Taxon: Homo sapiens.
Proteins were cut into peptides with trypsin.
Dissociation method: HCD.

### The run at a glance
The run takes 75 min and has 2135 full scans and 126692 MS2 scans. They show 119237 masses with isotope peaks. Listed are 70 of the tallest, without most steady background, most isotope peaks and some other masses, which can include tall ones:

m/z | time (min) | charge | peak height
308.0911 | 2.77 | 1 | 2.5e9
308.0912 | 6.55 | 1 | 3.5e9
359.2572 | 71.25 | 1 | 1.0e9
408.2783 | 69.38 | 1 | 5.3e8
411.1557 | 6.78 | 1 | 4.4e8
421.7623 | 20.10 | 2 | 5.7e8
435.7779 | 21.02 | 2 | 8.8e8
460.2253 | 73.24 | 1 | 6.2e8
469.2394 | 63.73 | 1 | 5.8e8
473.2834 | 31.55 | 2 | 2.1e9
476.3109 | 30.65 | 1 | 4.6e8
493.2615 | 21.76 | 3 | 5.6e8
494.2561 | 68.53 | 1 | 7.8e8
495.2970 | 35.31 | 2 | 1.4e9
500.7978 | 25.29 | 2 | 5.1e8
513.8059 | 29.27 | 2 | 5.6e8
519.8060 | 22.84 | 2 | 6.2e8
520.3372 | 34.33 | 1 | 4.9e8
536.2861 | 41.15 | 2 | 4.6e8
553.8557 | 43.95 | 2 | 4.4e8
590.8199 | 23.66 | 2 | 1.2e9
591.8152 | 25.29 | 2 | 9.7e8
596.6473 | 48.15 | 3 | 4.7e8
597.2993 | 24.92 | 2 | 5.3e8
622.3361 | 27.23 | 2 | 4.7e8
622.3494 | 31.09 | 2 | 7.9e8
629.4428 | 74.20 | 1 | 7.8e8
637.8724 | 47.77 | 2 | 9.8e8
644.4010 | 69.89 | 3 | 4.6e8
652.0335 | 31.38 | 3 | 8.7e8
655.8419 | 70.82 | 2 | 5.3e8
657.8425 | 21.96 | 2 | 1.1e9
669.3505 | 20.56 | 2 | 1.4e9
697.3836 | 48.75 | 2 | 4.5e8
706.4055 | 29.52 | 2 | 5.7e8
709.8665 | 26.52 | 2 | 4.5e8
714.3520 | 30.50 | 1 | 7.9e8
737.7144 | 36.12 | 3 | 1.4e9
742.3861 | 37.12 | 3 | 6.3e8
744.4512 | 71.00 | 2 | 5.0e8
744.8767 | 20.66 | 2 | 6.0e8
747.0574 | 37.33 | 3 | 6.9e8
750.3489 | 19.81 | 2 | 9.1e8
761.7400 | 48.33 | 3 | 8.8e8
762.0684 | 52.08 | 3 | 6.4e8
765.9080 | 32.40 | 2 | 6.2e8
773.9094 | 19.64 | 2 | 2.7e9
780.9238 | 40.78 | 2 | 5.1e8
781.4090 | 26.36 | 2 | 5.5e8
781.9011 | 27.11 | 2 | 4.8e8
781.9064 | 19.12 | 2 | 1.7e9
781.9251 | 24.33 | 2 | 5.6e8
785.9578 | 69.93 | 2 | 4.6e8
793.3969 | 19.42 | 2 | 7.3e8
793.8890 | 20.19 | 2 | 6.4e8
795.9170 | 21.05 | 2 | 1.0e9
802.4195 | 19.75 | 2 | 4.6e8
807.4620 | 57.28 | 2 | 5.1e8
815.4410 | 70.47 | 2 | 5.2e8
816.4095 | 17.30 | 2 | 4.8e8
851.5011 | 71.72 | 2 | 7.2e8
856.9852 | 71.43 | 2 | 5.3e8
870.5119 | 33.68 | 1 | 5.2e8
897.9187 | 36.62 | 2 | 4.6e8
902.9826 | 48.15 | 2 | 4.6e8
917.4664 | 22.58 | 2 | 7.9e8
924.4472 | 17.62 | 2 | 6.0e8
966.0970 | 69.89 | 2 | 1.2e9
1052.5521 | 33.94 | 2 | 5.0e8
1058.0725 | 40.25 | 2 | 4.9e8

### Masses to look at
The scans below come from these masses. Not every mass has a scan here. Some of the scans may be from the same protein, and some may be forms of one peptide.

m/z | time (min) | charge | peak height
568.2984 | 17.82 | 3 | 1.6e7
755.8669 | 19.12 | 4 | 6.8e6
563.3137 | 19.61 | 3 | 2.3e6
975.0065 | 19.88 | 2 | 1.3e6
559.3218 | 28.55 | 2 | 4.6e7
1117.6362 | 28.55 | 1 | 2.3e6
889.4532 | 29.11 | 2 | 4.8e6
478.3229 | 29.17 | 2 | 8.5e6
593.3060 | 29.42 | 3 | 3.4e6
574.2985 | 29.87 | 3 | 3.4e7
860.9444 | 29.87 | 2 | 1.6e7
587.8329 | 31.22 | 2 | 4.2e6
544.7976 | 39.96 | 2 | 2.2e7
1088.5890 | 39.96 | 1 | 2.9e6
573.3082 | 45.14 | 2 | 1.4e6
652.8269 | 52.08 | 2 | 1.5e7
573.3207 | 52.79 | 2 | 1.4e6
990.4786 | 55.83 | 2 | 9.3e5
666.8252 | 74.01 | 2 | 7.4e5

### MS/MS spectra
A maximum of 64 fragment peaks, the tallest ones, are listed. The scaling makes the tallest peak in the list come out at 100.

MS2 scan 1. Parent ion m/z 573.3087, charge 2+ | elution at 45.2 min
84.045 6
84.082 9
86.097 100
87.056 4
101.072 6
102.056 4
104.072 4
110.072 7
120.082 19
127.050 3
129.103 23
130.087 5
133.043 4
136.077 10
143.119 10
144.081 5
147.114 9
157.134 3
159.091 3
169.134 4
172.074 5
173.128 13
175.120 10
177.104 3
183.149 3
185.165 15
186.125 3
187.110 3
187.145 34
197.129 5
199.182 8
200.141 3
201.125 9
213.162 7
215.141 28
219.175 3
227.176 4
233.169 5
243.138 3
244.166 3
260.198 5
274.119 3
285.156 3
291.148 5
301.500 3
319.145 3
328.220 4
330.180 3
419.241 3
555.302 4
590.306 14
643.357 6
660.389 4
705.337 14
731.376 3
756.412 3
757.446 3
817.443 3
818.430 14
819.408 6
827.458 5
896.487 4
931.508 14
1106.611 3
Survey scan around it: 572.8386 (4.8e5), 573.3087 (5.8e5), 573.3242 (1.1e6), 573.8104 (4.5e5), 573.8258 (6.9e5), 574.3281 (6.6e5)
Peak labels: {"imm K-NH3": 84.08, "imm L/I": 86.10, "imm N": 87.06, "imm F": 120.08, "y1-H2O": 129.10, "y1-NH3": 130.09, "imm Y": 136.08, "a1": 144.08, "y1": 147.11, "b1": 172.07, "y2": 260.20, "y4-NH3^2": 285.16, "a2": 291.15, "b2": 319.15, "y5": 643.36, "b6-H2O": 705.34, "y7": 827.46}
Possible peptides:
1. [Carbamidomethyl]-NFAIGYYLK - 50%
From: Glutaminase kidney isoform, mitochondrial (GLS, O94925), if the peptide is right

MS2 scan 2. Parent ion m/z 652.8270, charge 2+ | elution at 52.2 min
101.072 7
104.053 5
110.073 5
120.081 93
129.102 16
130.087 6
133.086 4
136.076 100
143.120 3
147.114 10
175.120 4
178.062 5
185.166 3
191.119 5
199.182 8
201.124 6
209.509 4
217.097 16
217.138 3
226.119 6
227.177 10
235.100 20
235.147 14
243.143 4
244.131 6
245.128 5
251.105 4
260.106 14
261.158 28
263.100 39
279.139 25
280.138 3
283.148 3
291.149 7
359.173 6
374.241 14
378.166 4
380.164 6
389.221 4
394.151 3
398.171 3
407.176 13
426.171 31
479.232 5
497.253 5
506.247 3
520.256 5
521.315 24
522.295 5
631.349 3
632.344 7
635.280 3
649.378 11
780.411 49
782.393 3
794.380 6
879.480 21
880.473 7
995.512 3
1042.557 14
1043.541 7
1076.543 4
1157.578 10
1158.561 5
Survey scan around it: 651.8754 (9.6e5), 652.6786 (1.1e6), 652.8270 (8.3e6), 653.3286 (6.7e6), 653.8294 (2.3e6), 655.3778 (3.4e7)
Peak labels: {"imm Q": 101.07, "imm M": 104.05, "imm F": 120.08, "y1-H2O": 129.10, "y1-NH3": 130.09, "imm Y": 136.08, "y1": 147.11, "y2-NH3": 244.13, "y2": 261.16, "b2": 263.10, "y3": 374.24, "internal QFL": 389.22, "a3": 398.17, "internal MQF": 407.18, "b3": 426.17, "internal VMQF": 506.25, "y4": 521.32, "y5-NH3": 632.34, "y5": 649.38, "y6": 780.41, "y7": 879.48, "y8": 1042.56, "y9": 1157.58, "b9": 1158.56}
Possible peptides:
1. FDYVMQFLNK - 99%
From: Glutaminase kidney isoform, mitochondrial (GLS, O94925)

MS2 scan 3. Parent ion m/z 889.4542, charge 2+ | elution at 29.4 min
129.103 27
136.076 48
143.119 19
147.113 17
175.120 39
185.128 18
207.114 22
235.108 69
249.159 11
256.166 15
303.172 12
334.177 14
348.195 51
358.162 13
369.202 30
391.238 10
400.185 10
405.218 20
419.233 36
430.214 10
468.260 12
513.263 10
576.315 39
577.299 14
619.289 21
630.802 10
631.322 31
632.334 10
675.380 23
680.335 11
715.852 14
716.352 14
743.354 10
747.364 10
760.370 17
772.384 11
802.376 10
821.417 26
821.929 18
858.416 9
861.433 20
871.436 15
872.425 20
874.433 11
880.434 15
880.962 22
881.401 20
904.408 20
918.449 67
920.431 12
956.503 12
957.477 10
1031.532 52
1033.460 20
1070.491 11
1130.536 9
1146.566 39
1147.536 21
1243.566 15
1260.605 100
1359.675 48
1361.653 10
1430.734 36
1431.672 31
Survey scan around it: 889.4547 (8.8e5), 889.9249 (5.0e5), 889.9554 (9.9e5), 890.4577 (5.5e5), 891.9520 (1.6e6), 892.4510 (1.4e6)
Peak labels: {"imm Y": 136.08, "y1": 175.12, "internal AI": 185.13, "a2": 207.11, "b2": 235.11, "internal AIA": 256.17, "b3": 348.20, "y2": 369.20, "a4": 391.24, "internal AVND": 400.19, "b4": 419.23, "y3": 468.26, "y10^2": 630.80, "y4": 631.32, "b6": 632.33, "y11^2": 680.34, "y12^2": 715.85, "y12^2 13C": 716.35, "y5-NH3": 743.35, "b7": 747.36, "y5": 760.37, "y13^2": 772.38, "b14^2": 802.38, "y6": 861.43, "p-H2O^2": 880.43, "y7": 918.45, "y8": 1031.53, "b11-NH3": 1130.54, "y9": 1146.57, "y10-NH3": 1243.57, "y10": 1260.61, "y11": 1359.68}
Possible peptides:
1. YAIAVNDLGTEYVH[Carbamidomethyl]R - 90%
From: Glutaminase kidney isoform, mitochondrial (GLS, O94925)

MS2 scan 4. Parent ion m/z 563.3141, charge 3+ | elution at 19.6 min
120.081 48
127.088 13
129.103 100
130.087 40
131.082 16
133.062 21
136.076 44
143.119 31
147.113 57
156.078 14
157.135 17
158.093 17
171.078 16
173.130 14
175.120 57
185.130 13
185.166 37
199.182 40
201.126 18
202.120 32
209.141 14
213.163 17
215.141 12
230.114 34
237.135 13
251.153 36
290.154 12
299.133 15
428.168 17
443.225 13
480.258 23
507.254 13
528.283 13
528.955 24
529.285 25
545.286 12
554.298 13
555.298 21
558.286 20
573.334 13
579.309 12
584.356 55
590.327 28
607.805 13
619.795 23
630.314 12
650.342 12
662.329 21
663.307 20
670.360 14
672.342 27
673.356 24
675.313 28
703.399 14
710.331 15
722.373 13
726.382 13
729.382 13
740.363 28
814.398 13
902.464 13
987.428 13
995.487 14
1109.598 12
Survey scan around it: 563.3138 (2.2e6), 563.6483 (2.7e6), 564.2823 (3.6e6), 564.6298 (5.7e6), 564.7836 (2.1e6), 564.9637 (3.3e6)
Peak labels: {"y1-H2O": 129.10, "y1-NH3": 130.09, "a1": 131.08, "y1": 147.11, "y3^2": 173.13, "a2": 202.12, "b2": 230.11, "b4": 480.26, "y11^2": 555.30, "b11^2": 558.29, "b13^2": 672.34, "y11": 1109.60}
Possible peptides:
1. [Carbamidomethyl]-TALHVAAAEGHVEVVK - 30%
From: Glutaminase kidney isoform, mitochondrial (GLS, O94925), if the peptide is right

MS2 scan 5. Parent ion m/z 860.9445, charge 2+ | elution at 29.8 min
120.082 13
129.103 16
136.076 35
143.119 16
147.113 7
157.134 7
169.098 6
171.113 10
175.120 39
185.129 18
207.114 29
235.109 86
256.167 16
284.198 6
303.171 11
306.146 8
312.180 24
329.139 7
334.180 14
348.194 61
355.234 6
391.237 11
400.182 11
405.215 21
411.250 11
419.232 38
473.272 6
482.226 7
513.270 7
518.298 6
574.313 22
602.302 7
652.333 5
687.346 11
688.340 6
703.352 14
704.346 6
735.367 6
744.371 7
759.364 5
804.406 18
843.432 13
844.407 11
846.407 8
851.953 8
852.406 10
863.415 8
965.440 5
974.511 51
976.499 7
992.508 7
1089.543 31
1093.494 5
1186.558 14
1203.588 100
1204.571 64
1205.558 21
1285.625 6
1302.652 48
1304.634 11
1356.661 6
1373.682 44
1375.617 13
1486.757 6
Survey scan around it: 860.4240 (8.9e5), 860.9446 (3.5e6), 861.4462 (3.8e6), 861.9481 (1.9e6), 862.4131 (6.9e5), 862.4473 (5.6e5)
Compared with scan 3, the neutral mass is about 57.02 Da lighter. The peaks in common include that scan's b2, b3, b4 and y1. Moved by the same mass: that scan's y2 to 312.18, y3 to 411.25, y4 to 574.31, y5 to 703.35, y6 to 804.41.
Peak labels: {"imm Y": 136.08, "internal AV-CO": 143.12, "internal AI-CO": 157.13, "internal AV": 171.11, "y1": 175.12, "internal AI": 185.13, "a2": 207.11, "b2": 235.11, "internal AIA": 256.17, "internal IAV": 284.20, "y2": 312.18, "b3": 348.19, "internal AIAV": 355.23, "a4": 391.24, "internal AVND": 400.18, "y3": 411.25, "b4": 419.23, "b5": 518.30, "y4": 574.31, "y10^2": 602.30, "y12^2": 687.35, "y5": 703.35, "y13-NH3^2": 735.37, "y6": 804.41, "b8-NH3": 843.43, "y7-NH3": 844.41, "y8": 974.51, "y9": 1089.54, "y10-NH3": 1186.56, "y10": 1203.59, "y11-NH3": 1285.63, "y11": 1302.65, "y12-NH3": 1356.66, "y12": 1373.68, "y13": 1486.76}
Possible peptides:
1. YAIAVNDLGTEYVHR - 99%
From: Glutaminase kidney isoform, mitochondrial (GLS, O94925)

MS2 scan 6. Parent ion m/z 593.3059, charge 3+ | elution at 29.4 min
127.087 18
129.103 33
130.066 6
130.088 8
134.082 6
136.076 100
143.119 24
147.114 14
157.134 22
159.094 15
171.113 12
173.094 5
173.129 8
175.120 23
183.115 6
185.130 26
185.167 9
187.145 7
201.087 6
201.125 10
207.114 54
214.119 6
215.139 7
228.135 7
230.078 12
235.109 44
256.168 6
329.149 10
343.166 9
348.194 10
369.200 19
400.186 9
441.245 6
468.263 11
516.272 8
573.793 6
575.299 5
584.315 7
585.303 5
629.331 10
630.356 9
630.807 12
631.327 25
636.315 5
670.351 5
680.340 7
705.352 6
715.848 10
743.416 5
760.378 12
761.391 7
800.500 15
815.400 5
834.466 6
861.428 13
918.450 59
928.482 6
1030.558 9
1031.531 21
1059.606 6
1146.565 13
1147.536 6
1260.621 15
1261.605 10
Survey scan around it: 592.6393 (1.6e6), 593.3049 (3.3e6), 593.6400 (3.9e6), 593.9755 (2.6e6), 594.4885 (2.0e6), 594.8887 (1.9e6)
Same neutral mass as scan 3, at another charge and at about the same time. Shared peaks include that scan's y6, y7, y8, y9, y10, y10^2, y11^2 and y12^2.
Peak labels: {"imm Y": 136.08, "internal AV-CO": 143.12, "internal AI-CO": 157.13, "internal AV": 171.11, "y1": 175.12, "internal AI": 185.13, "a2": 207.11, "internal VN": 214.12, "internal ND": 230.08, "b2": 235.11, "internal AIA": 256.17, "internal VND": 329.15, "internal NDL": 343.17, "b3": 348.19, "y2": 369.20, "internal AVND": 400.19, "y3": 468.26, "y8^2": 516.27, "y9^2": 573.79, "y10^2": 630.81, "y4": 631.33, "y11^2": 680.34, "y12^2": 715.85, "y5": 760.38, "y6": 861.43, "y7": 918.45, "y8": 1031.53, "y9": 1146.57, "y10": 1260.62}
Possible peptides:
1. YAIAVNDLGTEYVH[Carbamidomethyl]R - 90%
From: Glutaminase kidney isoform, mitochondrial (GLS, O94925)

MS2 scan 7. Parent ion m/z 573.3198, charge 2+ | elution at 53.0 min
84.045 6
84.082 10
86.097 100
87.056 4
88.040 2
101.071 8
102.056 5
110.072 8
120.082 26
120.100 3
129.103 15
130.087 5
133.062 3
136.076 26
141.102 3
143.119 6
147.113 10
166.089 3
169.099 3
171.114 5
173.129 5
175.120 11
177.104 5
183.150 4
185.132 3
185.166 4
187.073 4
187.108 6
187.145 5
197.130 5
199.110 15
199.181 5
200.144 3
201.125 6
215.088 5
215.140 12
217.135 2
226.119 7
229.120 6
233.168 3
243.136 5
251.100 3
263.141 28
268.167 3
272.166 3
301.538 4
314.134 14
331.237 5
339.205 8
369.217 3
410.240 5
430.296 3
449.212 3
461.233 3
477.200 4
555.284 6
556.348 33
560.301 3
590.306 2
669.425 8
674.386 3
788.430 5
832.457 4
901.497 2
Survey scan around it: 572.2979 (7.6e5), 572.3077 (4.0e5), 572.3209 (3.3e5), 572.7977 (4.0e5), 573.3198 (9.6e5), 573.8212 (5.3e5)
Peak labels: {"imm Q-NH3": 84.05, "imm K-NH3": 84.08, "imm L/I": 86.10, "imm D": 88.04, "imm Q": 101.07, "y1-H2O": 129.10, "y1-NH3": 130.09, "imm Y": 136.08, "y1": 147.11, "a2": 171.11, "internal AD": 187.07, "b2": 199.11, "y2-NH3": 201.13, "internal PQ": 226.12, "b3": 314.13, "y3": 331.24, "internal IPQ": 339.21, "internal PQLA": 410.24, "b4": 477.20, "y5": 556.35, "y6": 669.43}
Possible peptides:
1. [Formyl]-VADYIPQLAK - 85%
From: Glutaminase kidney isoform, mitochondrial (GLS, O94925)

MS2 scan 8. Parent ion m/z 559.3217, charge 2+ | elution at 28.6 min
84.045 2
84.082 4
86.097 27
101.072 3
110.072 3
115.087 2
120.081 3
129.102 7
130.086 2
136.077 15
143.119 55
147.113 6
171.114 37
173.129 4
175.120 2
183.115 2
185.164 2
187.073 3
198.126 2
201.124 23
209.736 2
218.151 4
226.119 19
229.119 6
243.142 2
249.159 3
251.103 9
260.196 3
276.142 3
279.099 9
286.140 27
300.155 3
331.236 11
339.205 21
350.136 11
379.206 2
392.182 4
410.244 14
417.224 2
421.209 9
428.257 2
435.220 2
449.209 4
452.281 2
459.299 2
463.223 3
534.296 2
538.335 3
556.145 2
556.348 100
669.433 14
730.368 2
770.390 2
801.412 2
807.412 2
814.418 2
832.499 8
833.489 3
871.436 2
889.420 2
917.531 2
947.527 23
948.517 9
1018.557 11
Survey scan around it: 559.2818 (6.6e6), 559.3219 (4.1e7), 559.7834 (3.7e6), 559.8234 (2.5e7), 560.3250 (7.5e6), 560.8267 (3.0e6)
Compared with scan 7, this peptide measures about 28.00 Da lighter. Recurring here: scan 7's y1, y3, y5 and y6. Moved by the same mass: that scan's b2 to 171.11, b3 to 286.14, b4 to 449.21.
Peak labels: {"imm Q-NH3": 84.05, "imm K-NH3": 84.08, "imm L/I": 86.10, "imm Q": 101.07, "y1-H2O": 129.10, "y1-NH3": 130.09, "imm Y": 136.08, "a2": 143.12, "y1": 147.11, "b2": 171.11, "internal AD": 187.07, "internal PQ-CO": 198.13, "y2-NH3": 201.12, "y2": 218.15, "internal PQ": 226.12, "internal DY-CO": 251.10, "internal DY": 279.10, "b3": 286.14, "y3": 331.24, "internal IPQ": 339.21, "internal ADY": 350.14, "internal DYI": 392.18, "internal PQLA": 410.24, "a4": 421.21, "b4": 449.21, "y4": 459.30, "internal ADYI": 463.22, "y5": 556.35, "y6": 669.43, "y7": 832.50, "y8": 947.53, "y9": 1018.56}
Possible peptides:
1. VADYIPQLAK - 99%
From: Glutaminase kidney isoform, mitochondrial (GLS, O94925)

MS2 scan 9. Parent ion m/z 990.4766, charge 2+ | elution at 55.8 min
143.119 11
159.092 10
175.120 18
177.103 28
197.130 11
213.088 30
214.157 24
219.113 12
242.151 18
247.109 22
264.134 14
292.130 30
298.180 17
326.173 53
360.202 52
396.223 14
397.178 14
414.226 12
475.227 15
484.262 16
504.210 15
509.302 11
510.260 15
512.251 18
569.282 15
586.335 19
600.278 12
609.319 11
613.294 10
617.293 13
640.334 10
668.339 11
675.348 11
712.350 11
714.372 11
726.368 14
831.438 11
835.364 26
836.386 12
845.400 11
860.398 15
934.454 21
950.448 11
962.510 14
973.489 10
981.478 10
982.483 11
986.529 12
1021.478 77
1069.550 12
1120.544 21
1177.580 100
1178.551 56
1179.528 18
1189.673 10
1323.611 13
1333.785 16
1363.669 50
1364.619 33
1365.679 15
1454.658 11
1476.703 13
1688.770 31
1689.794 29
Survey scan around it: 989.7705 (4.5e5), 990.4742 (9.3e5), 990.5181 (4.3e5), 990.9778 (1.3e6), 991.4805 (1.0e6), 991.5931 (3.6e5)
Peak labels: {"imm W": 159.09, "y1": 175.12, "a1": 177.10, "internal PD": 213.09, "a2": 264.13, "b2": 292.13, "internal PDL": 326.17, "y3": 360.20, "y4": 475.23, "b4": 504.21, "internal PDLW": 512.25, "b5": 617.29, "internal PDLWGV": 668.34, "y6": 675.35, "y7": 835.36, "y15-NH3^2": 836.39, "b7": 860.40, "y8": 934.45, "p-H2O^2": 981.48, "y9": 1021.48, "y10": 1120.54, "y11": 1177.58, "y12": 1363.67, "y13": 1476.70}
Possible peptides:
1. [Carbamidomethyl]-FSPDLWGVSVC[Carbamidomethyl]TVDGQR - 75%
From: Glutaminase kidney isoform, mitochondrial (GLS, O94925), if the peptide is right

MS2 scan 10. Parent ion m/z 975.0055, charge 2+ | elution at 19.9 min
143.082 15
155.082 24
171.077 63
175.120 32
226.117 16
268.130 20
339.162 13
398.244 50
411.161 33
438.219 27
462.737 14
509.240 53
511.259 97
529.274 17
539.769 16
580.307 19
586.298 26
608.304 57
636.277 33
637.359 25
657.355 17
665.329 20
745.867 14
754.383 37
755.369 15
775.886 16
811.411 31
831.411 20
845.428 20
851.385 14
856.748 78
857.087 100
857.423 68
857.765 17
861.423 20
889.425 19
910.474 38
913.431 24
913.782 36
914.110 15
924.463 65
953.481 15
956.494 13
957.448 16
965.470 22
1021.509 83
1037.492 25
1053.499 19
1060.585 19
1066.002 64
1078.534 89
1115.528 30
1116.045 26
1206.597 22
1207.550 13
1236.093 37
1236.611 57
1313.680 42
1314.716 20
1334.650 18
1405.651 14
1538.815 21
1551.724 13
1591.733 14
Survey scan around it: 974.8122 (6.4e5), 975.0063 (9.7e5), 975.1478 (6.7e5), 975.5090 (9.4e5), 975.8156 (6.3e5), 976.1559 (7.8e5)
Peak labels: none made
Possible peptides: unknown

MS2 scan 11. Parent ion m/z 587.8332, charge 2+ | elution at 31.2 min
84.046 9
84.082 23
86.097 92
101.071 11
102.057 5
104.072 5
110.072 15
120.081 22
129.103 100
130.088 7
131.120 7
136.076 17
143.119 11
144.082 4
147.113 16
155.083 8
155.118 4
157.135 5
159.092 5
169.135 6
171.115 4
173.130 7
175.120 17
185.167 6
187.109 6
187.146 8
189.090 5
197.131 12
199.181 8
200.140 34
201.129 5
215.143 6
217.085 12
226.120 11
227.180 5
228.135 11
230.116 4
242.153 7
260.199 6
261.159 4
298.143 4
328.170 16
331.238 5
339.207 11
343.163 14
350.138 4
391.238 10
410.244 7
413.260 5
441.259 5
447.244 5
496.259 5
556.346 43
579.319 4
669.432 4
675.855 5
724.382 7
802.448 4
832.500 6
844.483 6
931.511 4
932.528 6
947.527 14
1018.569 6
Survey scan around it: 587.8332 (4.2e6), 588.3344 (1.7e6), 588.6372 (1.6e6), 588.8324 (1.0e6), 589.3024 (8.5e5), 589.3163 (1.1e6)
Against scan 8, the neutral mass is about 57.02 Da heavier. The peaks in common include that scan's y1, y3, y5, y6, y7, y8 and y9. Moved by the same mass: that scan's b2 to 228.14, b3 to 343.16.
Peak labels: {"imm Q-NH3": 84.05, "imm K-NH3": 84.08, "imm L/I": 86.10, "imm Q": 101.07, "a1": 129.10, "y1-NH3": 130.09, "imm Y": 136.08, "y1": 147.11, "a2": 200.14, "internal PQ": 226.12, "b2": 228.14, "internal QL": 242.15, "y3": 331.24, "internal IPQ": 339.21, "b3": 343.16, "internal ADY": 350.14, "internal PQLA": 410.24, "y5": 556.35, "p-NH3^2": 579.32, "y6": 669.43, "y7": 832.50, "y8": 947.53, "y9": 1018.57}
Possible peptides:
1. [Carbamidomethyl]-VADYIPQLAK - 85%
From: Glutaminase kidney isoform, mitochondrial (GLS, O94925)

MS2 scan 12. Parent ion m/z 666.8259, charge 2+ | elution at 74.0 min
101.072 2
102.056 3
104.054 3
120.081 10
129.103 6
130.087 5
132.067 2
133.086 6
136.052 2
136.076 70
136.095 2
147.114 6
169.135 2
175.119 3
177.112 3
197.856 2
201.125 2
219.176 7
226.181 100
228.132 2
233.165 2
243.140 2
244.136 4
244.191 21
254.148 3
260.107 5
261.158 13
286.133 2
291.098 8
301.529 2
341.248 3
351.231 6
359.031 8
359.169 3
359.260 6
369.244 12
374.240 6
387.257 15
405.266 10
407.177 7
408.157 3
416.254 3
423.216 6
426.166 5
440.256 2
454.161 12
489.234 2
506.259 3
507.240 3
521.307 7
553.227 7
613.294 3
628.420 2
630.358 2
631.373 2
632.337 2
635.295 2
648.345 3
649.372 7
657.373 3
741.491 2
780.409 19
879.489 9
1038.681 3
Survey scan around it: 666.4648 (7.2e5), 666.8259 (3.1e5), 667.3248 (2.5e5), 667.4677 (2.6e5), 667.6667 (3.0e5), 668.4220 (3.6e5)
Compared with scan 2, the neutral mass is about 28.00 Da heavier. Shared peaks include that scan's y1, y2, y3, y4, y5, y6 and y7. Moved by the same mass: that scan's b2 to 291.10, b3 to 454.16.
Peak labels: {"imm Q": 101.07, "imm M": 104.05, "imm F": 120.08, "y1-H2O": 129.10, "y1-NH3": 130.09, "imm Y": 136.08, "y1": 147.11, "y2": 261.16, "b2": 291.10, "y3": 374.24, "internal MQF": 407.18, "a3": 426.17, "b3": 454.16, "y4": 521.31, "b4": 553.23, "y5-NH3": 632.34, "y5": 649.37, "y6": 780.41, "y7": 879.49}
Possible peptides:
1. [Formyl]-FDYVMQFLNK - 85%
From: Glutaminase kidney isoform, mitochondrial (GLS, O94925)

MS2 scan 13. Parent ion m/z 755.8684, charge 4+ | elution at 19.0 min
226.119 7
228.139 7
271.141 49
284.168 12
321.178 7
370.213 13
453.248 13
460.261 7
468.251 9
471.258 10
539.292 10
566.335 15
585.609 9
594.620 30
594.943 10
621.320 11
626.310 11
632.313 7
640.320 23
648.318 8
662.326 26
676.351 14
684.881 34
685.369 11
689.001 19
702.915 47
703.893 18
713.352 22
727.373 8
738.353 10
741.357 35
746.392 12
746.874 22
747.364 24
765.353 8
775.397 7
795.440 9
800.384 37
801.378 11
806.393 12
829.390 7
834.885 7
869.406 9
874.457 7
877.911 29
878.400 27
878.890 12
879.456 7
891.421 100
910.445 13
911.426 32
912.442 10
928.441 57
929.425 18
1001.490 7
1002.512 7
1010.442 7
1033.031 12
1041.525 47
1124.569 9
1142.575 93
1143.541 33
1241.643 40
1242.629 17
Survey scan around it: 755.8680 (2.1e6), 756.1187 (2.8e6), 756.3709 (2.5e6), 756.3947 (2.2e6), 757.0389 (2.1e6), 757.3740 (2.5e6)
Peak labels: {"y2": 284.17, "y16^3": 585.61, "y6": 727.37, "y14^2": 765.35, "b6": 775.40, "y15^2": 829.39, "b7": 874.46, "y16^2": 877.91, "y17^2": 928.44, "b8": 1002.51, "y9": 1041.53}
Possible peptides:
1. ILQEYQVQYTPQGDSDNGKEN[Deamidated]QTVHK - 65%
2. ILQEYQVQYTPQGDSDNGKENQ[Deamidated]TVHK - 10%
3. ILQEYQVQYTPQGDSDN[Deamidated]GKENQTVHK - 5%
Too few site-determining ions to place the modification firmly.
From: Glutaminase kidney isoform, mitochondrial (GLS, O94925), if the peptide is right

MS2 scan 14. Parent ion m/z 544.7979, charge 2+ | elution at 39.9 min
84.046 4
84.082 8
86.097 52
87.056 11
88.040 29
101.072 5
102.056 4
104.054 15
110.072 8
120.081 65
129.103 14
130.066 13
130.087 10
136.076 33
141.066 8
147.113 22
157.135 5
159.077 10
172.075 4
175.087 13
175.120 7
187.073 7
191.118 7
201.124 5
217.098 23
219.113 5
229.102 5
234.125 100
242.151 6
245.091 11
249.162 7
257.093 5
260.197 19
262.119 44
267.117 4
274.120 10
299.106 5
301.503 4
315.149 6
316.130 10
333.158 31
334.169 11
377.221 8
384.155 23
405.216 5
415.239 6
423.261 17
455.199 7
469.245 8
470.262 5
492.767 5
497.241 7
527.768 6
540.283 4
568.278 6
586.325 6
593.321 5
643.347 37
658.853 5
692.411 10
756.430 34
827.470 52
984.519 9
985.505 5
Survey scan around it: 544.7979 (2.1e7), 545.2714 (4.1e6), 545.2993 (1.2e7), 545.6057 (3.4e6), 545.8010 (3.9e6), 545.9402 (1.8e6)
Peak labels: {"imm K-NH3": 84.08, "imm L/I": 86.10, "a1": 87.06, "imm F": 120.08, "y1-H2O": 129.10, "y1-NH3": 130.09, "imm Y": 136.08, "y1": 147.11, "internal FA-CO": 191.12, "internal FA": 219.11, "a2": 234.13, "internal AIG": 242.15, "b2-NH3": 245.09, "y2": 260.20, "b2": 262.12, "b3-H2O": 315.15, "b3-NH3": 316.13, "b3": 333.16, "internal GYY": 384.16, "internal AIGY": 405.22, "y3": 423.26, "internal IGYY": 497.24, "y4": 586.33, "y5": 643.35, "y6": 756.43, "y7": 827.47}
Possible peptides:
1. NFAIGYYLK - 99%
From: Glutaminase kidney isoform, mitochondrial (GLS, O94925)

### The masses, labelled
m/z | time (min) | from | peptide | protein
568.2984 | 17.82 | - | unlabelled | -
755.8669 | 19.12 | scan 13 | ILQEYQVQYTPQGDSDNGKEN[Deamidated]QTVHK (uncertain) | GLS, if the peptide is right
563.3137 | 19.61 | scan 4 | [Carbamidomethyl]-TALHVAAAEGHVEVVK (only a guess) | GLS, if the peptide is right
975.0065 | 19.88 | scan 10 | unlabelled | -
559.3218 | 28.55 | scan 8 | VADYIPQLAK | GLS
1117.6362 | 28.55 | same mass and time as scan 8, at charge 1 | VADYIPQLAK | GLS
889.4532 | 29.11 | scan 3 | YAIAVNDLGTEYVH[Carbamidomethyl]R | GLS
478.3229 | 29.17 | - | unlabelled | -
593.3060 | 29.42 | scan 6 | YAIAVNDLGTEYVH[Carbamidomethyl]R | GLS
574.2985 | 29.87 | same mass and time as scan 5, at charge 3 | YAIAVNDLGTEYVHR | GLS
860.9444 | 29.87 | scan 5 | YAIAVNDLGTEYVHR | GLS
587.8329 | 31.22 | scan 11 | [Carbamidomethyl]-VADYIPQLAK | GLS
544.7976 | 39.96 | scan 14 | NFAIGYYLK | GLS
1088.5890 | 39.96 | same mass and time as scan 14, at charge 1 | NFAIGYYLK | GLS
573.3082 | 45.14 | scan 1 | [Carbamidomethyl]-NFAIGYYLK (only a guess) | GLS, if the peptide is right
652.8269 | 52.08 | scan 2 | FDYVMQFLNK | GLS
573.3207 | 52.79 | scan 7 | [Formyl]-VADYIPQLAK | GLS
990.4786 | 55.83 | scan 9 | [Carbamidomethyl]-FSPDLWGVSVC[Carbamidomethyl]TVDGQR (uncertain) | GLS, if the peptide is right
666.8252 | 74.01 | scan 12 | [Formyl]-FDYVMQFLNK | GLS

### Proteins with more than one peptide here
- Scans 2, 3, 5, 6, 7, 8, 11, 12 and 14: 4 peptides of Glutaminase kidney isoform, mitochondrial (GLS, O94925). These scans cover residues 246-255, 293-307, 355-364 and 388-396 of its 669 residues. Scans 1, 4, 9 and 13 may belong here too.